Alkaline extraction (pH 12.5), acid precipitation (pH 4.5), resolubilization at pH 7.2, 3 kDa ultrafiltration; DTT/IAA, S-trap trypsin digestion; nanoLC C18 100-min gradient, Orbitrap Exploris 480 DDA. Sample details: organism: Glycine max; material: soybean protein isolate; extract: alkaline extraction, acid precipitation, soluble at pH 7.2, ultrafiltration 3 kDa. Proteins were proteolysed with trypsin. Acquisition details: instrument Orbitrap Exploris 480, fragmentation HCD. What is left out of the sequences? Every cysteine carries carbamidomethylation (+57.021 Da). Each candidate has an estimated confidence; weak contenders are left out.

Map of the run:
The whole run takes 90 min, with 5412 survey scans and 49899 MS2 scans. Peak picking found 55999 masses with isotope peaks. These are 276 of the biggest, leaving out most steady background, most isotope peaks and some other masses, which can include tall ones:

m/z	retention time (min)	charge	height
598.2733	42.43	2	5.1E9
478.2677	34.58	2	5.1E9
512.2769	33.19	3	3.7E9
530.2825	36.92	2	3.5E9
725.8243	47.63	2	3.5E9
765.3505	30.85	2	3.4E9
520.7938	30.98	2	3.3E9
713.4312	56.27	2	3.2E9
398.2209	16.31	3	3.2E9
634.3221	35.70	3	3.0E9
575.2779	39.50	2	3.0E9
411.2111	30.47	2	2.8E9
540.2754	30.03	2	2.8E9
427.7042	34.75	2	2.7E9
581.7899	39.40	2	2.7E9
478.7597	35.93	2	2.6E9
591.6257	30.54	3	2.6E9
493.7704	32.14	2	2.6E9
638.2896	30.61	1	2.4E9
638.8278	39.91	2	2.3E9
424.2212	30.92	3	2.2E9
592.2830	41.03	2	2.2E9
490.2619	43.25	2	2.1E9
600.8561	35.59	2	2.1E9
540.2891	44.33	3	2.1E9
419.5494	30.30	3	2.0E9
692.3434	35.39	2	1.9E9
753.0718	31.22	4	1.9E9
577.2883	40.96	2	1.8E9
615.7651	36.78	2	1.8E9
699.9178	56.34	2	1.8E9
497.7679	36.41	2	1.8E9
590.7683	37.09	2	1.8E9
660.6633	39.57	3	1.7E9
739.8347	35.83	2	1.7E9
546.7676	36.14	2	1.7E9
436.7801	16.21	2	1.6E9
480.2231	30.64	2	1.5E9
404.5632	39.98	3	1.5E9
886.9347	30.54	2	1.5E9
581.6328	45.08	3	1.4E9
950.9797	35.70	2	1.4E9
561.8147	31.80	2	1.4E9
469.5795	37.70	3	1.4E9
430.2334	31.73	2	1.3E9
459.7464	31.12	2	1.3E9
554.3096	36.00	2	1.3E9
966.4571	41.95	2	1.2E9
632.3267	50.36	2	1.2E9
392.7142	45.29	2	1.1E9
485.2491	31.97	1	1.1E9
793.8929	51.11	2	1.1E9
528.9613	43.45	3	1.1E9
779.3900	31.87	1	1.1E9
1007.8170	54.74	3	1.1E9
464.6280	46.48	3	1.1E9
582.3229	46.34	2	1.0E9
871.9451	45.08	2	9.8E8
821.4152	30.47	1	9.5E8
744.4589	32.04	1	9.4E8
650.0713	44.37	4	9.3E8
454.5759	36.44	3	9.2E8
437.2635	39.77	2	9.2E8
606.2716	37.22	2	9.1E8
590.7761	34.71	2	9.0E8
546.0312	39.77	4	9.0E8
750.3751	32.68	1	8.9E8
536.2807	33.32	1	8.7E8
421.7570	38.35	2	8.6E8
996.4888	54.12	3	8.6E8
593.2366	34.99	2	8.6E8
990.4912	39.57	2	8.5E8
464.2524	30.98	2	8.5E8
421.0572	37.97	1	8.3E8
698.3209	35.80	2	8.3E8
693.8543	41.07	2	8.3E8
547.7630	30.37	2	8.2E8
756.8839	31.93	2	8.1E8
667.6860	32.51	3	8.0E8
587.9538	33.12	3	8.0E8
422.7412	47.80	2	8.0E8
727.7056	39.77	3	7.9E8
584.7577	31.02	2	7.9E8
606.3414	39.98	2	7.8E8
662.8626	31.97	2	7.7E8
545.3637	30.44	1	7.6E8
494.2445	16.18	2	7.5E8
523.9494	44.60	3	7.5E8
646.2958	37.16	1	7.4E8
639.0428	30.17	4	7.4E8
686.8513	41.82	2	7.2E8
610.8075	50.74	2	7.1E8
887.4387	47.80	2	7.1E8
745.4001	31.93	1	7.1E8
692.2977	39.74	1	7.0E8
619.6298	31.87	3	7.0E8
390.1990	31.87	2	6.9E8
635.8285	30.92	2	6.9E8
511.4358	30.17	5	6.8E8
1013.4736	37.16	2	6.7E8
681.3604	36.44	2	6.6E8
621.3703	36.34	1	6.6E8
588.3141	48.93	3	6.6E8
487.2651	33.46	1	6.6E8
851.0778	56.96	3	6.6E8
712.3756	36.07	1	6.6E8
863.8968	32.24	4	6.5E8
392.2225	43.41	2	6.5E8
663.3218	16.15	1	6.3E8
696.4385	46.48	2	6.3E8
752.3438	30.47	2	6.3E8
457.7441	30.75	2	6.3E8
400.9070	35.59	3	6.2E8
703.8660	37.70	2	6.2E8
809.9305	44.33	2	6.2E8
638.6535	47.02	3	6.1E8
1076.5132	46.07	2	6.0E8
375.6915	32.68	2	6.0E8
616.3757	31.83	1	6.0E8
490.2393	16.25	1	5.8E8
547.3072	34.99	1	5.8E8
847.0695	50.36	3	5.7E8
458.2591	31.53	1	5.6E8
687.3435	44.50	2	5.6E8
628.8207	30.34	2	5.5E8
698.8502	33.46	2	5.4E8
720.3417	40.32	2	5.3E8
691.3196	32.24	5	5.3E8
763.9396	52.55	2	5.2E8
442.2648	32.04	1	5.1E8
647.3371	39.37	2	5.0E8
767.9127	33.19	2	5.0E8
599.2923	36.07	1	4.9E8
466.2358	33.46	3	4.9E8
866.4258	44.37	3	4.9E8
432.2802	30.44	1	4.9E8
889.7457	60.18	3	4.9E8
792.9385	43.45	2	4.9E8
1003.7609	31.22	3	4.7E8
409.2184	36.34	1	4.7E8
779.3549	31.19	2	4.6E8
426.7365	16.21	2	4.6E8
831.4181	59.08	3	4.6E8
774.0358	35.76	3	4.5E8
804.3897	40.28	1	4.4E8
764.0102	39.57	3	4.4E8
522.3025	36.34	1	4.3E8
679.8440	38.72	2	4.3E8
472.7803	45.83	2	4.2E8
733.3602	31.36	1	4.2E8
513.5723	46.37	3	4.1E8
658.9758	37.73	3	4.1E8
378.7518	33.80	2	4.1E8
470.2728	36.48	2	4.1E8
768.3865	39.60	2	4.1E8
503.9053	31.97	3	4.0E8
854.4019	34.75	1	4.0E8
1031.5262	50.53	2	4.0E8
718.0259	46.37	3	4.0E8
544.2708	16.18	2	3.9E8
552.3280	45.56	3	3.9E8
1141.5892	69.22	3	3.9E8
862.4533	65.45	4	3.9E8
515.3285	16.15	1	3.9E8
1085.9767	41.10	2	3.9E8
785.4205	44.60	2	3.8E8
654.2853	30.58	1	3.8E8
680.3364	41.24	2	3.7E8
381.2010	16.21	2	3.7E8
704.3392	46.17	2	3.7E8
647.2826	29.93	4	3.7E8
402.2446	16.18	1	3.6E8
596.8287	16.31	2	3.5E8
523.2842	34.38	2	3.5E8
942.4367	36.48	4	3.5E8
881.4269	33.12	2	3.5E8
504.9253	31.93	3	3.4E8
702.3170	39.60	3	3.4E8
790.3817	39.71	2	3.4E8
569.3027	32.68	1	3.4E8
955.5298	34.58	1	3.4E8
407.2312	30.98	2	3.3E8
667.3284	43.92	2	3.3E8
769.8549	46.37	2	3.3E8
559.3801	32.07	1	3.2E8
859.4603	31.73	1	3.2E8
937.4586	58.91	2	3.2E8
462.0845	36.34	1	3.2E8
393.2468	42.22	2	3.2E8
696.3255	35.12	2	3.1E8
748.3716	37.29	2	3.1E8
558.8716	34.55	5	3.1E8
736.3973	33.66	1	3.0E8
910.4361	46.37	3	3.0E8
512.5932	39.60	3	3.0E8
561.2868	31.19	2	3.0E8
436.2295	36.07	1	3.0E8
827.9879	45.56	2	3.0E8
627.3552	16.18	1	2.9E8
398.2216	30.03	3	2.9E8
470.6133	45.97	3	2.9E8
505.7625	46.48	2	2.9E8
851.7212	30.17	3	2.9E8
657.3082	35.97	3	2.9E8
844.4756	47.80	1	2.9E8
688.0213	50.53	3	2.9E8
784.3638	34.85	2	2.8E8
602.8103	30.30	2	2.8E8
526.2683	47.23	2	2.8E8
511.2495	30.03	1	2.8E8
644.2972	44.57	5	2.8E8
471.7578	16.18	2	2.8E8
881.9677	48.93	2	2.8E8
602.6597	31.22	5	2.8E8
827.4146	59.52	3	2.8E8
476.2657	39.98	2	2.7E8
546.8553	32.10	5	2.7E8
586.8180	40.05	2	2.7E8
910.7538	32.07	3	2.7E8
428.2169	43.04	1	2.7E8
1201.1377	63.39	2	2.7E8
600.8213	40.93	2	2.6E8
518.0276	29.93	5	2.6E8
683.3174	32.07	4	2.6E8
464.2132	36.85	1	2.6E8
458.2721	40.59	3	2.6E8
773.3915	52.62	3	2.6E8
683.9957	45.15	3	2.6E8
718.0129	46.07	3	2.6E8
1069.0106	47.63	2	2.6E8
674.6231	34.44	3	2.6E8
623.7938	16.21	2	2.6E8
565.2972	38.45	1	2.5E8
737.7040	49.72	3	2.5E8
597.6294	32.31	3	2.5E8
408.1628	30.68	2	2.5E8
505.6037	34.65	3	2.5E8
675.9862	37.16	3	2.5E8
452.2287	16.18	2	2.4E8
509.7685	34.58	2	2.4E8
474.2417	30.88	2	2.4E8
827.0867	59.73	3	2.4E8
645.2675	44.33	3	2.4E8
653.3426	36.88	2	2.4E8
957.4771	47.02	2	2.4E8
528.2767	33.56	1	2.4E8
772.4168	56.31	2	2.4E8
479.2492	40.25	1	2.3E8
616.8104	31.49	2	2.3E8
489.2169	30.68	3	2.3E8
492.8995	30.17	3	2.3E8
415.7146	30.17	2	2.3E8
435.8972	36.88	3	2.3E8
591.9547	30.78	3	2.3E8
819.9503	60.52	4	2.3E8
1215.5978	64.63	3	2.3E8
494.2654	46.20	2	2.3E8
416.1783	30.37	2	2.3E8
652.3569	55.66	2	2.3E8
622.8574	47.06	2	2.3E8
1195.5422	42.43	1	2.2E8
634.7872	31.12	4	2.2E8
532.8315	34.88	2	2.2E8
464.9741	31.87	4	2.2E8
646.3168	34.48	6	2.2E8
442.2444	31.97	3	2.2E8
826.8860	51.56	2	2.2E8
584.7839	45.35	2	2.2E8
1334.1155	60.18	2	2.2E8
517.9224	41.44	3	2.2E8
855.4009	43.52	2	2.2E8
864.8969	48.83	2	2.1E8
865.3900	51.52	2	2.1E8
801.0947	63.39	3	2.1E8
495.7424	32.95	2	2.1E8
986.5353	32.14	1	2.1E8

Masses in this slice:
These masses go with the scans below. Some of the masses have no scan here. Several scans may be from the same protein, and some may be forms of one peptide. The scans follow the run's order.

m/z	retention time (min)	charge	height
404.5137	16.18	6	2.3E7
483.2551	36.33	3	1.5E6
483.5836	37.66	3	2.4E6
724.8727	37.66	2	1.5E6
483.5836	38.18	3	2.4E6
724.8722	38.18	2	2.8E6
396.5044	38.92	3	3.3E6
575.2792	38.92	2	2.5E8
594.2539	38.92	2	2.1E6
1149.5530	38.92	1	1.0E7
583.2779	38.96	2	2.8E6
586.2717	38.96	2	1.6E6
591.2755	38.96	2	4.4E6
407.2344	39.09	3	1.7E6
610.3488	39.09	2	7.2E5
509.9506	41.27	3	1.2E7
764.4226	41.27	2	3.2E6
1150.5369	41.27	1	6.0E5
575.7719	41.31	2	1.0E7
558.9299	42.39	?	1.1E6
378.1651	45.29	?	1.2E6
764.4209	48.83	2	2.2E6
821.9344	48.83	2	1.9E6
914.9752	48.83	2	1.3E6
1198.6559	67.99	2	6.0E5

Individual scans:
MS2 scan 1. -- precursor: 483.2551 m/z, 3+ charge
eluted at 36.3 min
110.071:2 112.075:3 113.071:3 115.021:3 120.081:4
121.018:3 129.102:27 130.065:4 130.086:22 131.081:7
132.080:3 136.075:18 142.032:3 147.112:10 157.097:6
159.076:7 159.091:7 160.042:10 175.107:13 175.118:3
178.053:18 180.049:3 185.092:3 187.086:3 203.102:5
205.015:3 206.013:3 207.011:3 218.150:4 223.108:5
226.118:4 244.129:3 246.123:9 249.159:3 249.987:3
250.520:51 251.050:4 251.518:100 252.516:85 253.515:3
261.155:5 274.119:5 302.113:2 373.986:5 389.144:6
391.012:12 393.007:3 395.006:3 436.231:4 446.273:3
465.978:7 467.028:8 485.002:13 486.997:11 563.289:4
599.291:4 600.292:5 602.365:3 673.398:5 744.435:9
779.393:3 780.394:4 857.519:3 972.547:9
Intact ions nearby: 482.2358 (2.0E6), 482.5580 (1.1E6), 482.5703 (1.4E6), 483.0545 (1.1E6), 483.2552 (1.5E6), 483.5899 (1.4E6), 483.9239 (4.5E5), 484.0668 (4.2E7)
Possible identities: {"TTSWDLANNKVAK": "90%"}
Source protein: Lectin (LE1, P05046)
Fragment ions: {"y1-H2O": 129.102, "y1-NH3": 130.086, "y1": 147.112, "imm W": 159.091, "a2": 175.107, "b2-H2O": 185.092, "b2": 203.102, "y2": 218.150, "y6": 673.398, "y7": 744.435, "y8": 857.519, "y9": 972.547}

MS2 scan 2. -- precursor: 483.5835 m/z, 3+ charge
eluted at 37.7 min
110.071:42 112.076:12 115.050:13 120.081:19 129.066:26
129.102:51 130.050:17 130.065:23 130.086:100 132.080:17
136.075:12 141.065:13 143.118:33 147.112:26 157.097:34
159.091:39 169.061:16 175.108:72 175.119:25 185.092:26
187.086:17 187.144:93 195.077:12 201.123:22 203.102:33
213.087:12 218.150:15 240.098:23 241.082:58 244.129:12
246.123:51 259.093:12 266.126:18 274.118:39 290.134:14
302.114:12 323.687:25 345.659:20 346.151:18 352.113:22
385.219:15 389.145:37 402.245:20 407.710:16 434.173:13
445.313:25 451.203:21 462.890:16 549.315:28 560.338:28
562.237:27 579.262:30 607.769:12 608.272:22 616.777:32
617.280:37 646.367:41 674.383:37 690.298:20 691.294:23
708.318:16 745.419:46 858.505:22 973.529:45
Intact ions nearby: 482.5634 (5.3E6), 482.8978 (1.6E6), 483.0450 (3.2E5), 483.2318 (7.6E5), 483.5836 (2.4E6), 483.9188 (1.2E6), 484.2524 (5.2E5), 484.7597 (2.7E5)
Relative to scan 1, the neutral mass is about 0.99 Da heavier. Shared peaks include that scan's b2, y1 and y2. Shifted by that mass: scan 1's y6 to 674.383, y7 to 745.419, y8 to 858.505, y9 to 973.529.
Possible identities: {"TTSWDLANN(deam)KVAK": "95%"}
Source protein: Lectin (LE1, P05046)
Fragment ions: {"y1-H2O": 129.102, "y1-NH3": 130.086, "y1": 147.112, "imm W": 159.091, "a2": 175.108, "b2-H2O": 185.092, "y2-NH3": 201.123, "b2": 203.102, "y2": 218.150, "b3": 290.134, "internal SWD": 389.145, "y4": 445.313, "y5": 560.338, "y6": 674.383, "y7": 745.419, "y8": 858.505, "y9": 973.529}

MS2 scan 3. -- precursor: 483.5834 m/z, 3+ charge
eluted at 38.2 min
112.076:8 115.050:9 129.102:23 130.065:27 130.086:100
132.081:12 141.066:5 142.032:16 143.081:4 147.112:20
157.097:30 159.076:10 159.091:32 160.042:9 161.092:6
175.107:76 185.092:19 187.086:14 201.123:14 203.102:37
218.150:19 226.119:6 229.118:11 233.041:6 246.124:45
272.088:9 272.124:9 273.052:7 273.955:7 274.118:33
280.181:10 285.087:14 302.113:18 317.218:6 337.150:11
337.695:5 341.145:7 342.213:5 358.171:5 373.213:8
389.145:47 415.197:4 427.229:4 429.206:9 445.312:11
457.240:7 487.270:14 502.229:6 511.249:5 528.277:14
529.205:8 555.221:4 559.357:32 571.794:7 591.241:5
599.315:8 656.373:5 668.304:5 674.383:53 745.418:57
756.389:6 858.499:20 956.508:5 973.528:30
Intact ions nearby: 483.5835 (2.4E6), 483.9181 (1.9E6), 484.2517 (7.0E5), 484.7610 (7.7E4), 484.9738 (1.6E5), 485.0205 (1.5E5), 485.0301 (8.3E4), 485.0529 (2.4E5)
Same precursor as scan 2 and at about the same time. A modification may sit on another residue here, which would move the fragments between the two sites. The peaks in common include scan 2's b2, y1, y2, y4, y6, y7, y8 and y9.
Possible identities: {"TTSWDLAN(deam)NKVAK": "99%"}
Source protein: Lectin (LE1, P05046)
Fragment ions: {"y1-H2O": 129.102, "y1-NH3": 130.086, "y1": 147.112, "imm W": 159.091, "a2": 175.107, "b2-H2O": 185.092, "y2-NH3": 201.123, "b2": 203.102, "y2": 218.150, "internal DL": 229.118, "internal SW-CO": 246.124, "b3-H2O": 272.124, "internal SW": 274.118, "y5 2+": 280.181, "internal WD": 302.113, "y3": 317.218, "y6 2+": 337.695, "internal NKV": 342.213, "internal N(deam)NK": 358.171, "y7 2+": 373.213, "internal SWD": 389.145, "internal WDL": 415.197, "internal AN(deam)NK": 429.206, "y4": 445.312, "internal N(deam)NKV": 457.240, "y9 2+": 487.270, "internal SWDL": 502.229, "y5": 559.357, "y10-NH3 2+": 571.794, "b5": 591.241, "y6": 674.383, "y7": 745.418, "y8": 858.499, "y9-NH3": 956.508, "y9": 973.528}

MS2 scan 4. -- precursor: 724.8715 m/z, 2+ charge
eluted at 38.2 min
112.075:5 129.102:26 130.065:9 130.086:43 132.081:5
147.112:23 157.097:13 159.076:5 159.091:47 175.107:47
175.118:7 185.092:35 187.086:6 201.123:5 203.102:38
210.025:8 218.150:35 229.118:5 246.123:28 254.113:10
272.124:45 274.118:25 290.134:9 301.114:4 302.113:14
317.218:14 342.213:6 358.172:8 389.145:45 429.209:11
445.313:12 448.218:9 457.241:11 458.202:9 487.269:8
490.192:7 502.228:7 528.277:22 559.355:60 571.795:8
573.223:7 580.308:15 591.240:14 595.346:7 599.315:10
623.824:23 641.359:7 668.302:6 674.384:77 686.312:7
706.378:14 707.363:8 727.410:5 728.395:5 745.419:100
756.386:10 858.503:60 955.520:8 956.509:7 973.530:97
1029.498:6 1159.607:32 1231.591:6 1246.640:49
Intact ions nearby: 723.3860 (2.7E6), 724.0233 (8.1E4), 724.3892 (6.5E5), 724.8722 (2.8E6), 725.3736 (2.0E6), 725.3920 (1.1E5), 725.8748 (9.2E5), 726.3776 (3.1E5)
Same neutral mass as scan 3, at another charge and at about the same time. Shared peaks include scan 3's y3, y4, y5, y6, y7, y8, y9 and y9 2+.
Possible identities: {"TTSWDLAN(deam)NKVAK": "95%", "TTSWDLANN(deam)KVAK": "5%"}
The doubt is over which residue is modified.
Source protein: Lectin (LE1, P05046)
Fragment ions, assuming the first: {"y1-H2O": 129.102, "y1-NH3": 130.086, "y1": 147.112, "imm W": 159.091, "a2": 175.107, "b2-H2O": 185.092, "y2-NH3": 201.123, "b2": 203.102, "y2": 218.150, "internal DL": 229.118, "internal SW-CO": 246.123, "b3-H2O": 272.124, "internal SW": 274.118, "b3": 290.134, "internal AN(deam)N": 301.114, "internal WD": 302.113, "y3": 317.218, "internal NKV": 342.213, "internal N(deam)NK": 358.172, "internal SWD": 389.145, "internal AN(deam)NK": 429.209, "y4": 445.313, "internal N(deam)NKV": 457.241, "b4-H2O": 458.202, "y9 2+": 487.269, "internal TSWD": 490.192, "internal SWDL": 502.228, "y5": 559.355, "y10-NH3 2+": 571.795, "y10 2+": 580.308, "b5": 591.240, "y11 2+": 623.824, "y6": 674.384, "b6-H2O": 686.312, "y7-NH3": 728.395, "y7": 745.419, "y8": 858.503, "y9-H2O": 955.520, "y9-NH3": 956.509, "y9": 973.530, "y10": 1159.607, "b11": 1231.591, "y11": 1246.640}

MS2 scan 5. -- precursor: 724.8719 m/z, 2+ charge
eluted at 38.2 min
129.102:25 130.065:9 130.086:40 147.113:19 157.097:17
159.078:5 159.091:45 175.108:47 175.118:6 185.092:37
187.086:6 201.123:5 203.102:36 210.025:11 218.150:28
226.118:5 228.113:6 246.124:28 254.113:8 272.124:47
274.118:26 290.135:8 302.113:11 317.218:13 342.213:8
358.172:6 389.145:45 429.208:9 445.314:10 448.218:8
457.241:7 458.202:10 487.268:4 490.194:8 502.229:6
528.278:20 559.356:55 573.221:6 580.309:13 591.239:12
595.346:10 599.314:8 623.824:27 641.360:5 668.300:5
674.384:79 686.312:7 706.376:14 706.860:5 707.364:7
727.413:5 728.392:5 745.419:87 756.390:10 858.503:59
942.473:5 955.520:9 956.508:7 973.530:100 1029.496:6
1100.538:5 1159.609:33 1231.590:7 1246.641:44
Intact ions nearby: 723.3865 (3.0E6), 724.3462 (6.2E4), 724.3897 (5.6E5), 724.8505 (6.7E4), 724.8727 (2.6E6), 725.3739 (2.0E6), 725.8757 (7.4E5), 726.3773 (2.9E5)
The same neutral mass as scan 2, at another charge. A modification may sit on another residue here, which would move the fragments between the two sites. Recurring here: that scan's b3, y1, y2, y4, y6, y7, y8 and y9.
Possible identities: {"TTSWDLAN(deam)NKVAK": "90%", "TTSWDLANN(deam)KVAK": "5%"}
The doubt is over which residue is modified.
Source protein: Lectin (LE1, P05046)
Fragment ions, assuming the first: {"y1-H2O": 129.102, "y1-NH3": 130.086, "y1": 147.113, "imm W": 159.091, "a2": 175.108, "b2-H2O": 185.092, "y2-NH3": 201.123, "b2": 203.102, "y2": 218.150, "internal SW-CO": 246.124, "b3-H2O": 272.124, "internal SW": 274.118, "b3": 290.135, "internal WD": 302.113, "y3": 317.218, "internal NKV": 342.213, "internal N(deam)NK": 358.172, "internal SWD": 389.145, "internal AN(deam)NK": 429.208, "y4": 445.314, "internal N(deam)NKV": 457.241, "b4-H2O": 458.202, "y9 2+": 487.268, "internal TSWD": 490.194, "internal SWDL": 502.229, "y5": 559.356, "y10 2+": 580.309, "b5": 591.239, "y11 2+": 623.824, "y6": 674.384, "b6-H2O": 686.312, "y7-NH3": 728.392, "y7": 745.419, "y8": 858.503, "y9-H2O": 955.520, "y9-NH3": 956.508, "y9": 973.530, "y10": 1159.609, "b11": 1231.590, "y11": 1246.641}

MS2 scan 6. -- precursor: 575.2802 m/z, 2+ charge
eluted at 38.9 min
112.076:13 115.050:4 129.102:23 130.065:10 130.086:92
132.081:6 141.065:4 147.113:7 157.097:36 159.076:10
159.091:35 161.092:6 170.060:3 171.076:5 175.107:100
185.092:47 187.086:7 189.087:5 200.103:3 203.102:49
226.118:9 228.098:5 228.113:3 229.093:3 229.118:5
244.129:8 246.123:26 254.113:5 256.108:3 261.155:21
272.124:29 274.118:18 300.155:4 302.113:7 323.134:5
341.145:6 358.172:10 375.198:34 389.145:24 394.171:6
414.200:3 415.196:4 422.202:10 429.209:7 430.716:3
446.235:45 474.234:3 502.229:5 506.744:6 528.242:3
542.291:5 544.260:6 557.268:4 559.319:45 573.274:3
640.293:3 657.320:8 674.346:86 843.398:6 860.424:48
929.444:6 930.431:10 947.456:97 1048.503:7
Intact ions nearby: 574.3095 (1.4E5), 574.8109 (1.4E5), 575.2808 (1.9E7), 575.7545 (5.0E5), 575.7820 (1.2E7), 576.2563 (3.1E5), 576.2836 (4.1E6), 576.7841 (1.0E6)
Compared with scan 1, the neutral mass is about 298.20 Da lighter. Recurring here: scan 1's b2 and y1. Shifted by that mass: scan 1's y6 to 375.198 (y3 here), y7 to 446.235 (y4 here), y8 to 559.319 (y5 here), y9 to 674.346 (y6 here).
Possible identities: {"TTSWDLANNK": "99%"}
Source protein: Lectin (LE1, P05046)
Fragment ions: {"y1-H2O": 129.102, "y1-NH3": 130.086, "y1": 147.113, "imm W": 159.091, "internal TS-CO": 161.092, "internal TS-H2O": 171.076, "a2": 175.107, "b2-H2O": 185.092, "internal TS": 189.087, "b2": 203.102, "internal NN": 229.093, "internal DL": 229.118, "y2-NH3": 244.129, "internal SW-CO": 246.123, "internal SW-H2O": 256.108, "y2": 261.155, "b3-H2O": 272.124, "internal SW": 274.118, "internal DLA": 300.155, "internal WD": 302.113, "y3-NH3": 358.172, "y3": 375.198, "internal SWD": 389.145, "internal DLAN": 414.200, "internal WDL": 415.196, "y7-NH3 2+": 422.202, "y4-NH3": 429.209, "y7 2+": 430.716, "y4": 446.235, "y8 2+": 474.234, "internal SWDL": 502.229, "y5-NH3": 542.291, "y5": 559.319, "y6-NH3": 657.320, "y6": 674.346, "y7-NH3": 843.398, "y7": 860.424, "y8-H2O": 929.444, "y8-NH3": 930.431, "y8": 947.456, "y9": 1048.503}

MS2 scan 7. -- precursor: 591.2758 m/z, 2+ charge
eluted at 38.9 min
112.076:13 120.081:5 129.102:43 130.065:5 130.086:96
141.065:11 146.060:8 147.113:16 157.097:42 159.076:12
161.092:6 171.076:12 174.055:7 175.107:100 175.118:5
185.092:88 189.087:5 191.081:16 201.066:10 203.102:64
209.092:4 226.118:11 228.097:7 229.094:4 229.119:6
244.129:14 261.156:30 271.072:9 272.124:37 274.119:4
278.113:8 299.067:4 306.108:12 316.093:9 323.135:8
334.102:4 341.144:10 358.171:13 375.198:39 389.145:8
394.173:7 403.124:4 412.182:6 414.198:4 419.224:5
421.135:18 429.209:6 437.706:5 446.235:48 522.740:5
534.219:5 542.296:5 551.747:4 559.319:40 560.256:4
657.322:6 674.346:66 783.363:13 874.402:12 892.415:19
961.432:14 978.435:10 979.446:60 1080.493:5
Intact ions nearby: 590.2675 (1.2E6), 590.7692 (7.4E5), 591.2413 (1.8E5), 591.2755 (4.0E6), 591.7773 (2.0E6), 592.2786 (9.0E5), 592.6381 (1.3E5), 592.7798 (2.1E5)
Relative to scan 6, this peptide measures about 31.99 Da heavier. The peaks in common include scan 6's b2, y1, y2, y3, y4, y5 and y6. Shifted by that mass: that scan's y7 to 892.415, y8 to 979.446, y9 to 1080.493.
Possible identities: {"TTSW(diox)DLANNK": "90%"}
Source protein: Lectin (LE1, P05046)
Fragment ions: {"y1-H2O": 129.102, "y1-NH3": 130.086, "y1": 147.113, "internal TS-CO": 161.092, "internal TS-H2O": 171.076, "a2": 175.107, "b2-H2O": 185.092, "internal TS": 189.087, "b2": 203.102, "internal NN": 229.094, "internal DL": 229.119, "y2-NH3": 244.129, "y2": 261.156, "b3-H2O": 272.124, "internal SW(diox)-CO": 278.113, "internal SW(diox)": 306.108, "internal W(diox)D": 334.102, "y3-NH3": 358.171, "y3": 375.198, "internal SW(diox)D-H2O": 403.124, "internal DLAN": 414.198, "internal SW(diox)D": 421.135, "y4-NH3": 429.209, "y7-H2O 2+": 437.706, "y4": 446.235, "internal SW(diox)DL": 534.219, "y5-NH3": 542.296, "y5": 559.319, "y6-NH3": 657.322, "y6": 674.346, "y7-H2O": 874.402, "y7": 892.415, "y8-H2O": 961.432, "y8": 979.446, "y9": 1080.493}

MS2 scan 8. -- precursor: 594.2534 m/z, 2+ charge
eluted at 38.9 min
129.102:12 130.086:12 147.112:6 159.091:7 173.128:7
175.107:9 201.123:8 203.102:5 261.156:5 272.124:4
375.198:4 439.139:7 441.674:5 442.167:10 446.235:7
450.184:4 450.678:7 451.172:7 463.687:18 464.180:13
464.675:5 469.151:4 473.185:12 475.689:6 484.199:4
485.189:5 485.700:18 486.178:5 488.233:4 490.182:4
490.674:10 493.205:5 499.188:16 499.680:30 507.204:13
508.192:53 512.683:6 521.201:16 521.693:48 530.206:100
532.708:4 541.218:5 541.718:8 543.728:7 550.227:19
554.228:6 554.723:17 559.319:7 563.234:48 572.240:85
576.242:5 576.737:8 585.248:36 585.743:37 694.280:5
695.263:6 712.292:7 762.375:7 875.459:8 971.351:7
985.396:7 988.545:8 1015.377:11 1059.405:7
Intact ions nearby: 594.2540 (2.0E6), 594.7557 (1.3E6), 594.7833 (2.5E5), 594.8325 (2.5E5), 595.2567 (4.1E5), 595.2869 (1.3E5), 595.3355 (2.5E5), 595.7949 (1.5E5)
Compared with scan 6, this peptide measures about 37.95 Da heavier. The peaks in common include scan 6's b2, y1, y2, y3, y4 and y5. Shifted by that mass, divided by the ion's charge: that scan's y6 to 712.292, y8 to 985.396, y8 2+ to 493.205.
Possible identities: {"TTSWDLANNK plus a calcium ion in place of two protons (+37.947 Da), site not determined": "75%", "something unlisted": "25%"}
Source protein: Lectin (LE1, P05046), if the peptide is right
Fragment ions: {"y1-H2O": 129.102, "y1-NH3": 130.086, "y1": 147.112, "imm W": 159.091, "a2": 175.107, "b2": 203.102, "y2": 261.156, "b3-H2O": 272.124, "y3": 375.198, "y4": 446.235, "y8-H2O 2+": 484.199, "y8 2+": 493.205, "y9 2+": 543.728, "y5": 559.319, "prec-H2O 2+": 585.248, "prec-NH3 2+": 585.743, "y6-H2O": 694.280, "y6-NH3": 695.263, "y6": 712.292, "y8": 985.396}

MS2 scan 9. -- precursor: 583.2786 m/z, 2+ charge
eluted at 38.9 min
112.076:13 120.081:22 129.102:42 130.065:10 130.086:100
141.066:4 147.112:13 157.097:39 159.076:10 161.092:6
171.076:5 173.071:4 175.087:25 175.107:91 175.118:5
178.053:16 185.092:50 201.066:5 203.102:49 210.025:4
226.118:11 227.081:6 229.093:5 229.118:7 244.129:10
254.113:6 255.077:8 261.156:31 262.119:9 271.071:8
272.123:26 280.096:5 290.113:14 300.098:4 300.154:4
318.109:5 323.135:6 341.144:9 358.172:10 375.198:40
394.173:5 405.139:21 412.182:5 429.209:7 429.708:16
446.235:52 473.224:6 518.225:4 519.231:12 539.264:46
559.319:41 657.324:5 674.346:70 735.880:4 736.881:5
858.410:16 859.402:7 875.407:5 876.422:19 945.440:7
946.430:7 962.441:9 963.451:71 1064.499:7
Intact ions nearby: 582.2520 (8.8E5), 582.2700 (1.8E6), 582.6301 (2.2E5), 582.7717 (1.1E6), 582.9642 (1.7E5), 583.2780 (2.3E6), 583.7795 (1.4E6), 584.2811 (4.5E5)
Compared with scan 6, this peptide measures about 16.00 Da heavier. The peaks in common include scan 6's b2, y1, y2, y3, y4, y5 and y6. Moved by the same mass: that scan's y7 to 876.422, y8 to 963.451, y9 to 1064.499.
Possible identities: {"TTSW(ox)DLANNK": "90%"}
Source protein: Lectin (LE1, P05046)
Fragment ions: {"y1-H2O": 129.102, "y1-NH3": 130.086, "y1": 147.112, "a2": 175.107, "b2-H2O": 185.092, "b2": 203.102, "internal NN": 229.093, "internal DL": 229.118, "y2-NH3": 244.129, "y2": 261.156, "internal SW(ox)-CO": 262.119, "b3-H2O": 272.123, "internal SW(ox)": 290.113, "internal DLA": 300.154, "internal W(ox)D": 318.109, "y3-NH3": 358.172, "y3": 375.198, "internal SW(ox)D": 405.139, "y4-NH3": 429.209, "y7-H2O 2+": 429.708, "y4": 446.235, "y8-H2O 2+": 473.224, "internal SW(ox)DL": 518.225, "y5": 559.319, "y6-NH3": 657.324, "y6": 674.346, "y7-H2O": 858.410, "y7": 876.422, "y8-H2O": 945.440, "y8-NH3": 946.430, "y8": 963.451, "y9": 1064.499}

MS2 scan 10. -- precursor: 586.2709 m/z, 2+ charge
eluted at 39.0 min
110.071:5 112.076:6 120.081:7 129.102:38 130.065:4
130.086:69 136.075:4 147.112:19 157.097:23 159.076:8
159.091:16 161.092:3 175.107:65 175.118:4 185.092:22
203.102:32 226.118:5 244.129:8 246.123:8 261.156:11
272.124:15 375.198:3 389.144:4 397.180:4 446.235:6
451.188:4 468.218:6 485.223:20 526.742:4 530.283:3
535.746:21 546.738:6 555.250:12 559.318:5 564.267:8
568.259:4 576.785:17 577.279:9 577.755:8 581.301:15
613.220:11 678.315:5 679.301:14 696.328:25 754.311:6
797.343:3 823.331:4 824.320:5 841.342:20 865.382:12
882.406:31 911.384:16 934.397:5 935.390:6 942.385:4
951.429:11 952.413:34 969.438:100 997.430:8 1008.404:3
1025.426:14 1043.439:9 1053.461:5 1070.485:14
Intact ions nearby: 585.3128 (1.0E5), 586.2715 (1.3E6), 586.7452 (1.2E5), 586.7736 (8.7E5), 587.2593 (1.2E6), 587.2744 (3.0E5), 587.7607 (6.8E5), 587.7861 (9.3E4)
Compared with scan 6, this peptide measures about 21.98 Da heavier. Recurring here: scan 6's b2, y1, y2, y3, y4 and y5. Moved by the same mass, divided by the ion's charge: scan 6's y6 to 696.328, y7 to 882.406, y8 to 969.438, y8 2+ to 485.223, y9 to 1070.485.
Possible identities: {"TTSWDLANNK with a sodium ion in place of a proton (+21.982 Da); the site is not settled": "90%"}
Source protein: Lectin (LE1, P05046)
Fragment ions: {"y1-H2O": 129.102, "y1-NH3": 130.086, "y1": 147.112, "imm W": 159.091, "a2": 175.107, "b2-H2O": 185.092, "b2": 203.102, "y2-NH3": 244.129, "y2": 261.156, "b3-H2O": 272.124, "y3": 375.198, "y4": 446.235, "y8 2+": 485.223, "y9-H2O 2+": 526.742, "y9 2+": 535.746, "y5": 559.318, "prec-NH3 2+": 577.755, "b5": 613.220, "y6-H2O": 678.315, "y6-NH3": 679.301, "y6": 696.328, "b7": 797.343, "y7-NH3": 865.382, "y7": 882.406, "b8": 911.384, "y8-H2O": 951.429, "y8-NH3": 952.413, "y8": 969.438, "a9": 997.430, "b9-NH3": 1008.404, "b9": 1025.426, "y9-NH3": 1053.461, "y9": 1070.485}

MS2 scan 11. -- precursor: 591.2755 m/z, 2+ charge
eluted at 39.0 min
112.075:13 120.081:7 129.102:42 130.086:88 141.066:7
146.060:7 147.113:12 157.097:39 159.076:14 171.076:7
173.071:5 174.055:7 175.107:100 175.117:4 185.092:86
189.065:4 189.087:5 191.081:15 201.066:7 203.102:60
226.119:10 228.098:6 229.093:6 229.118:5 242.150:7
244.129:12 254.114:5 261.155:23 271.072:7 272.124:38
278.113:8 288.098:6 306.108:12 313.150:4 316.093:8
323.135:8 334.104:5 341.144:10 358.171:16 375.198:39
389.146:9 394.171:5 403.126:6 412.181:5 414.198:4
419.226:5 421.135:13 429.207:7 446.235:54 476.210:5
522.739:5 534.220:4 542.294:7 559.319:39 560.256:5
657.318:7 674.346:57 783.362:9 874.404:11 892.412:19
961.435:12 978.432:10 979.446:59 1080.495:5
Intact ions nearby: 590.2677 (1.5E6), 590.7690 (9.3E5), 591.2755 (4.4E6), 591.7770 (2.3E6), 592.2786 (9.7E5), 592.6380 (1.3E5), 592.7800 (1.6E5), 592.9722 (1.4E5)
The same precursor as scan 7 and at about the same time. Recurring here: scan 7's y2, y3, y4, y5, y6, y7, y8 and y9.
Possible identities: {"TTSW(diox)DLANNK": "90%"}
Source protein: Lectin (LE1, P05046)
Fragment ions: {"y1-H2O": 129.102, "y1-NH3": 130.086, "y1": 147.113, "internal TS-H2O": 171.076, "a2": 175.107, "b2-H2O": 185.092, "internal TS": 189.087, "b2": 203.102, "internal NN": 229.093, "internal DL": 229.118, "y2-NH3": 244.129, "y2": 261.155, "b3-H2O": 272.124, "internal SW(diox)-CO": 278.113, "internal SW(diox)-H2O": 288.098, "internal SW(diox)": 306.108, "internal W(diox)D": 334.104, "y3-NH3": 358.171, "y3": 375.198, "internal SW(diox)D-H2O": 403.126, "internal DLAN": 414.198, "internal SW(diox)D": 421.135, "y4-NH3": 429.207, "y4": 446.235, "internal SW(diox)DL": 534.220, "y5-NH3": 542.294, "y5": 559.319, "y6-NH3": 657.318, "y6": 674.346, "y7-H2O": 874.404, "y7": 892.412, "y8-H2O": 961.435, "y8": 979.446, "y9": 1080.495}

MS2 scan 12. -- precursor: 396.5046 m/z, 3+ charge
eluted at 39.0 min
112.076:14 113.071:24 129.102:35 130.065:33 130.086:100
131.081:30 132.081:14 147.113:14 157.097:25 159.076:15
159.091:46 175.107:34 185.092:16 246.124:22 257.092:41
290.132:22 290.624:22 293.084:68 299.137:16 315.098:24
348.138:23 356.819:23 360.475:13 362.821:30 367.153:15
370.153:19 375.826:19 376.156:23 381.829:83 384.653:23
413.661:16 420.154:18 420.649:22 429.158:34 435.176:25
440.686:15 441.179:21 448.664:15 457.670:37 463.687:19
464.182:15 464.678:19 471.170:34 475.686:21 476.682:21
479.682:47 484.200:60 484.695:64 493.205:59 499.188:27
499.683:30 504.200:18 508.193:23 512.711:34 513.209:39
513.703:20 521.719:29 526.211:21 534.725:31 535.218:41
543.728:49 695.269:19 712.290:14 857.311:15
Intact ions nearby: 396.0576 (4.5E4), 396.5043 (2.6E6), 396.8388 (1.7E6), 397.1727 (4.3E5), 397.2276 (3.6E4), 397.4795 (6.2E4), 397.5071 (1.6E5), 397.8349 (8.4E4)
Relative to scan 6, the neutral mass is about 37.95 Da heavier. Recurring here: scan 6's y1. Shifted by that mass, divided by the ion's charge: that scan's y6 to 712.290, y8 2+ to 493.205.
Possible identities: {"TTSWDLANNK and a calcium ion in place of two protons (+37.947 Da), position not fixed by the fragments": "90%"}
Source protein: Lectin (LE1, P05046)
Fragment ions: {"y1-H2O": 129.102, "y1-NH3": 130.086, "y2 2+": 131.081, "y1": 147.113, "imm W": 159.091, "a2": 175.107, "b2-H2O": 185.092, "b3": 290.132, "y6-NH3 2+": 348.138, "y9 3+": 362.821, "y7-H2O 2+": 440.686, "y7-NH3 2+": 441.179, "y8-H2O 2+": 484.200, "y8-NH3 2+": 484.695, "y8 2+": 493.205, "y9-H2O 2+": 534.725, "y9-NH3 2+": 535.218, "y9 2+": 543.728, "y6-NH3": 695.269, "y6": 712.290}

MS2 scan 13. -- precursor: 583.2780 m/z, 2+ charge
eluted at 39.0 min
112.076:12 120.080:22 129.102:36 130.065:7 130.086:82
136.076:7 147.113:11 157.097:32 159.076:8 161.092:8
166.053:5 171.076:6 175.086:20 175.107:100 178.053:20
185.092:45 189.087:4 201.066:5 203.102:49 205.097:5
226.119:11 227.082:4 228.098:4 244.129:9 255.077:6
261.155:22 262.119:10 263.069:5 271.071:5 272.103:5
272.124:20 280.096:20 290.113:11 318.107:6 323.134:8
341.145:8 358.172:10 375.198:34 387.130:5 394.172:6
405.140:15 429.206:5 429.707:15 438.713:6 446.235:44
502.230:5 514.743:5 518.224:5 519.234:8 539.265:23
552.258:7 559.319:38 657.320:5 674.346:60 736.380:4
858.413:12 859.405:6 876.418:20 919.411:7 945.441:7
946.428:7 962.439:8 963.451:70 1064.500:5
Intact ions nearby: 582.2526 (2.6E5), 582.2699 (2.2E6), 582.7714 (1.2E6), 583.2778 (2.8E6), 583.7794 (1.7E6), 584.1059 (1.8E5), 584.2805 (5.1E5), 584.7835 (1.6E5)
The same precursor as scan 9 and at about the same time. Shared peaks include that scan's y2, y3, y4, y5, y6, y7, y8 and y9.
Possible identities: {"TTSW(ox)DLANNK": "90%"}
Source protein: Lectin (LE1, P05046)
Fragment ions: {"y1-H2O": 129.102, "y1-NH3": 130.086, "y1": 147.113, "internal TS-CO": 161.092, "internal TS-H2O": 171.076, "a2": 175.107, "b2-H2O": 185.092, "internal TS": 189.087, "b2": 203.102, "y2-NH3": 244.129, "y2": 261.155, "internal SW(ox)-CO": 262.119, "internal SW(ox)-H2O": 272.103, "b3-H2O": 272.124, "internal SW(ox)": 290.113, "internal W(ox)D": 318.107, "y3-NH3": 358.172, "y3": 375.198, "internal SW(ox)D-H2O": 387.130, "internal SW(ox)D": 405.140, "y4-NH3": 429.206, "y7-H2O 2+": 429.707, "y7 2+": 438.713, "y4": 446.235, "internal W(ox)DLA": 502.230, "internal SW(ox)DL": 518.224, "y5": 559.319, "y6-NH3": 657.320, "y6": 674.346, "y7-H2O": 858.413, "y7": 876.418, "y8-H2O": 945.441, "y8-NH3": 946.428, "y8": 963.451, "y9": 1064.500}

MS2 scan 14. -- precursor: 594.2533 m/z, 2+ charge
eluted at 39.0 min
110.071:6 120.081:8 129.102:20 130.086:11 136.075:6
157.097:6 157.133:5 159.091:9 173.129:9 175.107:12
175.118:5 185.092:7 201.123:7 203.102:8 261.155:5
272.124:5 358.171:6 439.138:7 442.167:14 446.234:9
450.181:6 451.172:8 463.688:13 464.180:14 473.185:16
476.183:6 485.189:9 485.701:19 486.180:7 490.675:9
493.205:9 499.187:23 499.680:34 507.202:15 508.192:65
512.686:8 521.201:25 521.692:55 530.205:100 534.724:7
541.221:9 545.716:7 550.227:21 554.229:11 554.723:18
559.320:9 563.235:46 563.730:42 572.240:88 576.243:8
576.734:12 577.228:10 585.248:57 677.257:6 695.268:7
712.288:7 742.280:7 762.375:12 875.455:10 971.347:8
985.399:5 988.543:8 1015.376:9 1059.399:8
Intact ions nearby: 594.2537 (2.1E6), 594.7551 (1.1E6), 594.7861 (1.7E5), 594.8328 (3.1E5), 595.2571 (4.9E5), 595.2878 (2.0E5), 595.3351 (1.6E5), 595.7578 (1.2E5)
Relative to scan 6, the neutral mass is about 37.95 Da heavier. The peaks in common include scan 6's b2, y2, y4 and y5. Shifted by that mass, divided by the ion's charge: that scan's y6 to 712.288, y8 to 985.399, y8 2+ to 493.205.
Possible identities: {"TTSWDLANNK, carrying a calcium ion in place of two protons (+37.947 Da) at an undetermined site": "75%", "something unlisted": "25%"}
Source protein: Lectin (LE1, P05046), if the peptide is right
Fragment ions: {"y1-H2O": 129.102, "y1-NH3": 130.086, "imm W": 159.091, "a2": 175.107, "b2-H2O": 185.092, "b2": 203.102, "y2": 261.155, "b3-H2O": 272.124, "y3-NH3": 358.171, "y4": 446.234, "y8 2+": 493.205, "y9-H2O 2+": 534.724, "y5": 559.320, "prec-H2O 2+": 585.248, "y6-NH3": 695.268, "y6": 712.288, "b6": 742.280, "y8": 985.399}

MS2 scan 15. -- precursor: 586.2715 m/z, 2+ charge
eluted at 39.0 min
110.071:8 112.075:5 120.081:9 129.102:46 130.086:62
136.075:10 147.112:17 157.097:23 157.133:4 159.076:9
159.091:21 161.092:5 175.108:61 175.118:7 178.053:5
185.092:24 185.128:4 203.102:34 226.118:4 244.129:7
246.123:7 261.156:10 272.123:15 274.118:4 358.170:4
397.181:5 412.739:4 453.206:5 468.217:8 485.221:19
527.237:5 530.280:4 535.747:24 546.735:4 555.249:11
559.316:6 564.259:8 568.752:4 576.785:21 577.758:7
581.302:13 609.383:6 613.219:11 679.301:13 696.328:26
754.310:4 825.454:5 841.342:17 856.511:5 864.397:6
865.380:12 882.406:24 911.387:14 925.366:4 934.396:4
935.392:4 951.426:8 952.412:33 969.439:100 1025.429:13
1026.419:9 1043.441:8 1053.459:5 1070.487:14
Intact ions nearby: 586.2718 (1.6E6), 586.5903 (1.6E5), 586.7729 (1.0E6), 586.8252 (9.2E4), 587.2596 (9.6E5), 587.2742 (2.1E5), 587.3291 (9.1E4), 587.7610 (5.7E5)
Same precursor as scan 10 and at about the same time. The peaks in common include that scan's y2, y5, y6, y7, y8, y8 2+, y9 and y9 2+.
Possible identities: {"TTSWDLANNK with a sodium ion in place of a proton (+21.982 Da); the site is not settled": "90%"}
Source protein: Lectin (LE1, P05046)
Fragment ions: {"y1-H2O": 129.102, "y1-NH3": 130.086, "y1": 147.112, "internal LA-CO": 157.133, "imm W": 159.091, "a2": 175.108, "b2-H2O": 185.092, "internal LA": 185.128, "b2": 203.102, "y2-NH3": 244.129, "internal SW-CO": 246.123, "y2": 261.156, "b3-H2O": 272.123, "internal SW": 274.118, "y3-NH3": 358.170, "y8 2+": 485.221, "y9-NH3 2+": 527.237, "y9 2+": 535.747, "y5": 559.316, "prec-NH3 2+": 577.758, "b5": 613.219, "y6-NH3": 679.301, "y6": 696.328, "y7-H2O": 864.397, "y7-NH3": 865.380, "y7": 882.406, "b8": 911.387, "y8-H2O": 951.426, "y8-NH3": 952.412, "y8": 969.439, "b9": 1025.429, "y9-NH3": 1053.459, "y9": 1070.487}

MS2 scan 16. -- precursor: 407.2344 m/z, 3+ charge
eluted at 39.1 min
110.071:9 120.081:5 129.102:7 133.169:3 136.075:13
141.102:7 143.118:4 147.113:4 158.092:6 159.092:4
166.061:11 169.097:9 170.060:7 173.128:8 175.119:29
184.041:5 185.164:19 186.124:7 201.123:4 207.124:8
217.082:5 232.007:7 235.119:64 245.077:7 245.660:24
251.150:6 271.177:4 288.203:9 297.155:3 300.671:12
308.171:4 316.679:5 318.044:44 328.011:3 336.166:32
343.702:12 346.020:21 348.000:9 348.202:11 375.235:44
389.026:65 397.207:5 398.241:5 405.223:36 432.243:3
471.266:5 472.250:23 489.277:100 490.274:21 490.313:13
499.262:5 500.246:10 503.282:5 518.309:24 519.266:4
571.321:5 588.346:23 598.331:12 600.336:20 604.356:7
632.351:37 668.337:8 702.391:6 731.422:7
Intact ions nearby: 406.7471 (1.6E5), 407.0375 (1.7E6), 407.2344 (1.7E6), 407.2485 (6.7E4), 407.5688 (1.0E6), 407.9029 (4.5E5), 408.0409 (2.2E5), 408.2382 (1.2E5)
Possible identities: {"PHIGINVNSIR": "99%"}
Source protein: Lectin (LE1, P05046)
Fragment ions: {"imm H": 110.071, "y1-NH3": 158.092, "internal SI-CO": 173.128, "y1": 175.119, "internal SI": 201.123, "a2": 207.124, "b2": 235.119, "internal HI": 251.150, "y2-NH3": 271.177, "y2": 288.203, "internal HIG": 308.171, "b6 2+": 316.679, "b3": 348.202, "y3": 375.235, "internal IGIN": 398.241, "b4": 405.223, "y4-H2O": 471.266, "y4-NH3": 472.250, "y4": 489.277, "a5": 490.313, "b5": 518.309, "y5-NH3": 571.321, "y5": 588.346, "a6": 604.356, "b6": 632.351, "y6": 702.391, "b7": 731.422}

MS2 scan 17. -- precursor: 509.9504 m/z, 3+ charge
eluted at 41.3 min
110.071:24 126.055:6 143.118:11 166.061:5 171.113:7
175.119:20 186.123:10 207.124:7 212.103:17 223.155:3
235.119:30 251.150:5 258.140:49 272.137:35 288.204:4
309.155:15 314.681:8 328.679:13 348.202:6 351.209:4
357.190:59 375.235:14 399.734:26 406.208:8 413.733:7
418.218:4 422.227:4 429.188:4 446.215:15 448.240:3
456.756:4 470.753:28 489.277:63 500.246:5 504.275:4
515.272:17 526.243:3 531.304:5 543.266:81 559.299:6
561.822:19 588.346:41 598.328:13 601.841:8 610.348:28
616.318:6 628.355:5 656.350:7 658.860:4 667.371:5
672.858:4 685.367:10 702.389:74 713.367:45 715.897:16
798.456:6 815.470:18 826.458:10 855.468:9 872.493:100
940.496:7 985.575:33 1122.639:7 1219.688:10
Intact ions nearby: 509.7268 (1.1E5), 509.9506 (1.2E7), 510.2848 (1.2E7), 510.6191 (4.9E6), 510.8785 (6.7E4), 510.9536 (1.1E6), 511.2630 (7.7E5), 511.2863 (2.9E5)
Compared with scan 16, the neutral mass is about 308.15 Da heavier. Recurring here: that scan's y1, y2, y3, y4, y5 and y6. Shifted by that mass: that scan's b2 to 543.266 (b5 here), b3 to 656.350 (b6 here), b4 to 713.367 (b7 here), b5 to 826.458 (b8 here), b6 to 940.496 (b9 here).
Possible identities: {"PPNPHIGINVNSIR": "99%"}
Source protein: Lectin (LE1, P05046)
Fragment ions: {"imm H": 110.071, "internal IG-CO": 143.118, "internal IG": 171.113, "y1": 175.119, "internal PH-CO": 207.124, "internal PN": 212.103, "internal HI-CO": 223.155, "internal PH": 235.119, "internal HI": 251.150, "b5 2+": 272.137, "y2": 288.204, "b3": 309.155, "b6 2+": 328.679, "internal PHI": 348.202, "b7 2+": 357.190, "y3": 375.235, "b4": 406.208, "b8 2+": 413.733, "internal PNPH": 446.215, "b9 2+": 470.753, "y4": 489.277, "prec-NH3 3+": 504.275, "a5": 515.272, "b5-NH3": 526.243, "b5": 543.266, "internal PNPHI": 559.299, "y10 2+": 561.822, "y5": 588.346, "y11-NH3 2+": 601.841, "y11 2+": 610.348, "internal PNPHIG": 616.318, "a6": 628.355, "b6": 656.350, "y12-NH3 2+": 658.860, "y12 2+": 667.371, "y6-NH3": 685.367, "y6": 702.389, "b7": 713.367, "y13 2+": 715.897, "a8": 798.456, "y7": 815.470, "b8": 826.458, "y8-NH3": 855.468, "y8": 872.493, "b9": 940.496, "y9": 985.575, "y10": 1122.639, "y11": 1219.688}

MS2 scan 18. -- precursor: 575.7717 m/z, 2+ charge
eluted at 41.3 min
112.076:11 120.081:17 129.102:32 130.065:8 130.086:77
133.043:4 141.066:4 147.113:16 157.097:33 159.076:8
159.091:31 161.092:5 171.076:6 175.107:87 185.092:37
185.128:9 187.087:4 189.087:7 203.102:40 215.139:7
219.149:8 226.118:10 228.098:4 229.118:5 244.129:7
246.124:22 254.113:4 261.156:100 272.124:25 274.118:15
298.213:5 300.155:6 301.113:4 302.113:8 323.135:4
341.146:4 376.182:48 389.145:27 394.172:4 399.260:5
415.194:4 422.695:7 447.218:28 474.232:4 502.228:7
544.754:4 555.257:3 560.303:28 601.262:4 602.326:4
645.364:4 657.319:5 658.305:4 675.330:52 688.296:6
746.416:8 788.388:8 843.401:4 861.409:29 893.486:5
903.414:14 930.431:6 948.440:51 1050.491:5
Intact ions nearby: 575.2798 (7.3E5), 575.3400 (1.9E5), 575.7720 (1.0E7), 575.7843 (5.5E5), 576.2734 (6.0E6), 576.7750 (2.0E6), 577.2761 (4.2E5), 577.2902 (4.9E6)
Relative to scan 6, this peptide measures about 0.98 Da heavier. Recurring here: scan 6's b2, y1 and y2. Shifted by that mass: scan 6's y3 to 376.182, y4 to 447.218, y5 to 560.303, y6 to 675.330, y7 to 861.409.
Possible identities: {"TTSWDLAN(deam)NK": "98%"}
Source protein: Lectin (LE1, P05046)
Fragment ions: {"y1-H2O": 129.102, "y1-NH3": 130.086, "y1": 147.113, "imm W": 159.091, "internal TS-CO": 161.092, "internal TS-H2O": 171.076, "a2": 175.107, "b2-H2O": 185.092, "internal LA": 185.128, "internal TS": 189.087, "b2": 203.102, "internal DL": 229.118, "y2-NH3": 244.129, "internal SW-CO": 246.124, "y2": 261.156, "b3-H2O": 272.124, "internal SW": 274.118, "internal DLA": 300.155, "internal AN(deam)N": 301.113, "internal WD": 302.113, "y3": 376.182, "internal SWD": 389.145, "internal WDL": 415.194, "y7-NH3 2+": 422.695, "y4": 447.218, "internal SWDL": 502.228, "y5": 560.303, "y6-H2O": 657.319, "y6-NH3": 658.305, "y6": 675.330, "y7-H2O": 843.401, "y7": 861.409, "y8-H2O": 930.431, "y8": 948.440}

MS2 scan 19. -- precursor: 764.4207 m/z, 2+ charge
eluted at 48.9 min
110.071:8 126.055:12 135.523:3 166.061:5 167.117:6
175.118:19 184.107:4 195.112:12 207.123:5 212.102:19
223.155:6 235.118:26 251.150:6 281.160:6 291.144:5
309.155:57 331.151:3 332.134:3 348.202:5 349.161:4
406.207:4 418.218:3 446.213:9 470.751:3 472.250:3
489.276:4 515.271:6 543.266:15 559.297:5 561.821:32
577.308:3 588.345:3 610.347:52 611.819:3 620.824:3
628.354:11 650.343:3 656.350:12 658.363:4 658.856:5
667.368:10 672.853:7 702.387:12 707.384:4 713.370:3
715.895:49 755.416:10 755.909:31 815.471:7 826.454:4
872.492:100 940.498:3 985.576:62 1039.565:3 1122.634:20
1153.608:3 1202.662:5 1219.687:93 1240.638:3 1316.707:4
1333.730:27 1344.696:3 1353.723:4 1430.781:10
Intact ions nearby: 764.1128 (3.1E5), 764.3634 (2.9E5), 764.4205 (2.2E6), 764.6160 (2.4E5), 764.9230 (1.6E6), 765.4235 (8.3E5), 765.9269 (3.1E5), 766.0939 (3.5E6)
Same neutral mass as scan 17, at another charge, but 8 min later. Recurring here: scan 17's y8, y9, y10, y10 2+, y11, y11 2+, y12 2+ and y13 2+.
Possible identities: {"PPNPHIGINVNSIR": "99%"}
Source protein: Lectin (LE1, P05046)
Fragment ions: {"imm H": 110.071, "a2": 167.117, "y1": 175.118, "internal PN-CO": 184.107, "b2": 195.112, "internal PH-CO": 207.123, "internal PN": 212.102, "internal HI-CO": 223.155, "internal PH": 235.118, "internal HI": 251.150, "a3": 281.160, "b3-H2O": 291.144, "b3": 309.155, "internal PHI": 348.202, "internal NPH": 349.161, "b4": 406.207, "internal PNPH": 446.213, "b9 2+": 470.751, "y4-NH3": 472.250, "y4": 489.276, "a5": 515.271, "b5": 543.266, "internal PNPHI": 559.297, "y10 2+": 561.821, "b11 2+": 577.308, "y5": 588.345, "y11 2+": 610.347, "b12-H2O 2+": 611.819, "b12 2+": 620.824, "a6": 628.354, "b6": 656.350, "y12-H2O 2+": 658.363, "y12-NH3 2+": 658.856, "y12 2+": 667.368, "y6": 702.387, "y13-NH3 2+": 707.384, "b7": 713.370, "y13 2+": 715.895, "prec-H2O 2+": 755.416, "prec-NH3 2+": 755.909, "y7": 815.471, "b8": 826.454, "y8": 872.492, "b9": 940.498, "y9": 985.576, "b10": 1039.565, "y10": 1122.634, "b11": 1153.608, "y11-NH3": 1202.662, "y11": 1219.687, "b12": 1240.638, "y12-NH3": 1316.707, "y12": 1333.730, "b13": 1353.723, "y13": 1430.781}

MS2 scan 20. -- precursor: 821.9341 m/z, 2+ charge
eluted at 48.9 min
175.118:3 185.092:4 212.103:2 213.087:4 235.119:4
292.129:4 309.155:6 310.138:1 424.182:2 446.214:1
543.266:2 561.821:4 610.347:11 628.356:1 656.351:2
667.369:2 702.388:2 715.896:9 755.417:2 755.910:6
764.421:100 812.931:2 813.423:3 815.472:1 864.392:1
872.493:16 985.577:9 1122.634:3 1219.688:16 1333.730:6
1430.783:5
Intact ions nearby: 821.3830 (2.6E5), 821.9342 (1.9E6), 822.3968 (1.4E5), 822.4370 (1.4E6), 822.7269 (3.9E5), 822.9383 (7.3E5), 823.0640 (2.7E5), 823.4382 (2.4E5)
Relative to scan 17, this peptide measures about 115.02 Da heavier. The peaks in common include that scan's y8, y9, y10, y10 2+, y11, y11 2+, y12 2+ and y13 2+. Moved by the same mass: scan 17's b3 to 424.182 (b4 here).
Possible identities: {"DPPNPHIGINVNSIR": "99%"}
Source protein: Lectin (LE1, P05046)
Fragment ions: {"y1": 175.118, "a2": 185.092, "internal PN": 212.103, "b2": 213.087, "internal PH": 235.119, "b3-H2O": 292.129, "internal PPN": 309.155, "b3": 310.138, "b4": 424.182, "internal PNPH": 446.214, "internal PPNPH": 543.266, "y10 2+": 561.821, "y11 2+": 610.347, "internal PPNPHI": 656.351, "y12 2+": 667.369, "y6": 702.388, "y13 2+": 715.896, "y14-H2O 2+": 755.417, "y14-NH3 2+": 755.910, "y14 2+": 764.421, "prec-H2O 2+": 812.931, "prec-NH3 2+": 813.423, "y7": 815.472, "y8": 872.493, "y9": 985.577, "y10": 1122.634, "y11": 1219.688, "y12": 1333.730, "y13": 1430.783}

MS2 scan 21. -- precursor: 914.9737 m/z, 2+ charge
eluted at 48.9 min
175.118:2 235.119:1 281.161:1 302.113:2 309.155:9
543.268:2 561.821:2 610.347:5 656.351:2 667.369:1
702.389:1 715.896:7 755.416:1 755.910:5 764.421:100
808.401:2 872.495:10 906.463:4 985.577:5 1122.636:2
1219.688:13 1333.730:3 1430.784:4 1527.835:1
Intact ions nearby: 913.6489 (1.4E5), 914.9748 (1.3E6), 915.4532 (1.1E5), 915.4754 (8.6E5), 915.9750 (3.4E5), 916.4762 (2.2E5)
Relative to scan 20, the neutral mass is about 186.08 Da heavier. The two peak together, so the shorter may have broken off the longer in the ion source. Shared peaks include scan 20's y10 2+, y11, y11 2+, y12, y12 2+, y13, y13 2+ and y14 2+.
Possible identities: {"WDPPNPHIGINVNSIR": "99%"}
Source protein: Lectin (LE1, P05046)
Fragment ions: {"y1": 175.118, "internal PH": 235.119, "b2": 302.113, "internal PPN": 309.155, "internal PPNPH": 543.268, "y10 2+": 561.821, "y11 2+": 610.347, "internal PPNPHI": 656.351, "y12 2+": 667.369, "y6": 702.389, "y13 2+": 715.896, "y14-H2O 2+": 755.416, "y14-NH3 2+": 755.910, "y14 2+": 764.421, "y8": 872.495, "prec-NH3 2+": 906.463, "y9": 985.577, "y10": 1122.636, "y11": 1219.688, "y12": 1333.730, "y13": 1430.784, "y14": 1527.835}

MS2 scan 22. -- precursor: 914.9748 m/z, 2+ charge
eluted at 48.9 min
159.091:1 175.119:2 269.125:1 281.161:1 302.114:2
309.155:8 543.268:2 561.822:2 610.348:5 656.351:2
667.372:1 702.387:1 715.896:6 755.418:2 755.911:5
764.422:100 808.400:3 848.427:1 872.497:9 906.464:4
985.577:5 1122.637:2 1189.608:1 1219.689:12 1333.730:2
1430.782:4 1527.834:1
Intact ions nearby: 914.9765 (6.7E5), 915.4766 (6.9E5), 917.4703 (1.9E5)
The same precursor as scan 21 and at about the same time. The peaks in common include scan 21's y11, y11 2+, y12, y12 2+, y13, y13 2+, y14 and y14 2+.
Possible identities: {"WDPPNPHIGINVNSIR": "99%"}
Source protein: Lectin (LE1, P05046)
Fragment ions: {"imm W": 159.091, "y1": 175.119, "b2": 302.114, "internal PPN": 309.155, "internal PPNPH": 543.268, "y10 2+": 561.822, "y11 2+": 610.348, "internal PPNPHI": 656.351, "y12 2+": 667.372, "y6": 702.387, "y13 2+": 715.896, "y14-H2O 2+": 755.418, "y14-NH3 2+": 755.911, "y14 2+": 764.422, "y8": 872.497, "prec-NH3 2+": 906.464, "y9": 985.577, "y10": 1122.637, "y11": 1219.689, "y12": 1333.730, "y13": 1430.782, "y14": 1527.834}

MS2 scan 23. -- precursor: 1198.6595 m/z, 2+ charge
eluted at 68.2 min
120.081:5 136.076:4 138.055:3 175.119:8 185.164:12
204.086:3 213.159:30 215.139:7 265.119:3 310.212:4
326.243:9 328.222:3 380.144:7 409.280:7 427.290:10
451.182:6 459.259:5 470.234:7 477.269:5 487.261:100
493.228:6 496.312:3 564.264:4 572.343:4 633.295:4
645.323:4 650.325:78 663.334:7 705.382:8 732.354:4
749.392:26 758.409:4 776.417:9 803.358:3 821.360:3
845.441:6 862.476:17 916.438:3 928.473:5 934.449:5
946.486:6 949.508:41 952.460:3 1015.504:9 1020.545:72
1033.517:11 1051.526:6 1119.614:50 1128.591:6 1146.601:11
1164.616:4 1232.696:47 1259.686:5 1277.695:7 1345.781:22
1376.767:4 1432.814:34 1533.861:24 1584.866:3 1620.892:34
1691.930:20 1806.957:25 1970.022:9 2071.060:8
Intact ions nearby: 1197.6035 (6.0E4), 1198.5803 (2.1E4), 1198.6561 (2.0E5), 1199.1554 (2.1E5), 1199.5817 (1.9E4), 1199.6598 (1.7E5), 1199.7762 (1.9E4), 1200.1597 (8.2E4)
Possible identities: {"VLITYDASTSLLVASLVYPSQR": "99%"}
Source protein: Lectin (LE1, P05046)
Fragment ions: {"imm Y": 136.076, "y1": 175.119, "a2": 185.164, "b2": 213.159, "internal IT": 215.139, "internal TY": 265.119, "internal LIT-H2O": 310.212, "b3": 326.243, "internal LIT": 328.222, "internal TYD": 380.144, "b4-H2O": 409.280, "b4": 427.290, "internal TYDA": 451.182, "y4-NH3": 470.234, "y4": 487.261, "internal ITYD": 493.228, "b5-H2O": 572.343, "y5-NH3": 633.295, "y5": 650.325, "b6": 705.382, "y6": 749.392, "b7-H2O": 758.409, "b7": 776.417, "b8-H2O": 845.441, "y7": 862.476, "b9-H2O": 946.486, "y8": 949.508, "y9": 1020.545, "b10-H2O": 1033.517, "b10": 1051.526, "y10": 1119.614, "b11-H2O": 1146.601, "b11": 1164.616, "y11": 1232.696, "b12-H2O": 1259.686, "b12": 1277.695, "y12": 1345.781, "b13": 1376.767, "y13": 1432.814, "y14": 1533.861, "y15": 1620.892, "y16": 1691.930, "y17": 1806.957, "y18": 1970.022, "y19": 2071.060}

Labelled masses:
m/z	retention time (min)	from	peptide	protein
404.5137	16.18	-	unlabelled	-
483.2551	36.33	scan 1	TTSWDLANNKVAK	LE1
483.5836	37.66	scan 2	TTSWDLANN(deam)KVAK	LE1
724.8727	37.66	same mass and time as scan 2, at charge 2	TTSWDLANN(deam)KVAK	LE1
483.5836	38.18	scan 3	TTSWDLAN(deam)NKVAK	LE1
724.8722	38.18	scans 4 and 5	TTSWDLAN(deam)NKVAK (site uncertain)	LE1
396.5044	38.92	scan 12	TTSWDLANNK + a calcium ion in place of two protons (+37.947 Da) (site open)	LE1
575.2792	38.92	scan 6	TTSWDLANNK	LE1
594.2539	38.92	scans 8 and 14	TTSWDLANNK with a calcium ion in place of two protons (+37.947 Da) (unlocalised) (uncertain)	LE1, if the peptide is right
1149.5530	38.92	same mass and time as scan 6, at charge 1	TTSWDLANNK	LE1
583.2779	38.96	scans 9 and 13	TTSW(ox)DLANNK	LE1
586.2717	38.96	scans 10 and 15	TTSWDLANNK with a sodium ion in place of a proton (+21.982 Da); the site is not settled	LE1
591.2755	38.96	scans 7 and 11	TTSW(diox)DLANNK	LE1
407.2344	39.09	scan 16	PHIGINVNSIR	LE1
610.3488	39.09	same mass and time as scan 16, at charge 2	PHIGINVNSIR	LE1
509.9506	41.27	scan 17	PPNPHIGINVNSIR	LE1
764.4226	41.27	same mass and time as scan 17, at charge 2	PPNPHIGINVNSIR	LE1
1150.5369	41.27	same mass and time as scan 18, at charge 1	TTSWDLAN(deam)NK	LE1
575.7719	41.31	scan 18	TTSWDLAN(deam)NK	LE1
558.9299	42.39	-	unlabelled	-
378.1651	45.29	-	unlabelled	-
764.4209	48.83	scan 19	PPNPHIGINVNSIR	LE1
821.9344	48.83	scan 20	DPPNPHIGINVNSIR	LE1
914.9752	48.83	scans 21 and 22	WDPPNPHIGINVNSIR	LE1
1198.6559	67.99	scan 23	VLITYDASTSLLVASLVYPSQR	LE1

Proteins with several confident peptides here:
- Scans 1, 2, 3, 4, 5, 6, 7, 9, 10, 11, 12, 13, 15, 16, 17, 18, 19, 20, 21, 22 and 23: 7 peptides of Lectin (LE1, P05046). These scans cover residues 164-179 and 183-217 of its 285 residues. Scans 8 and 14 may belong here too.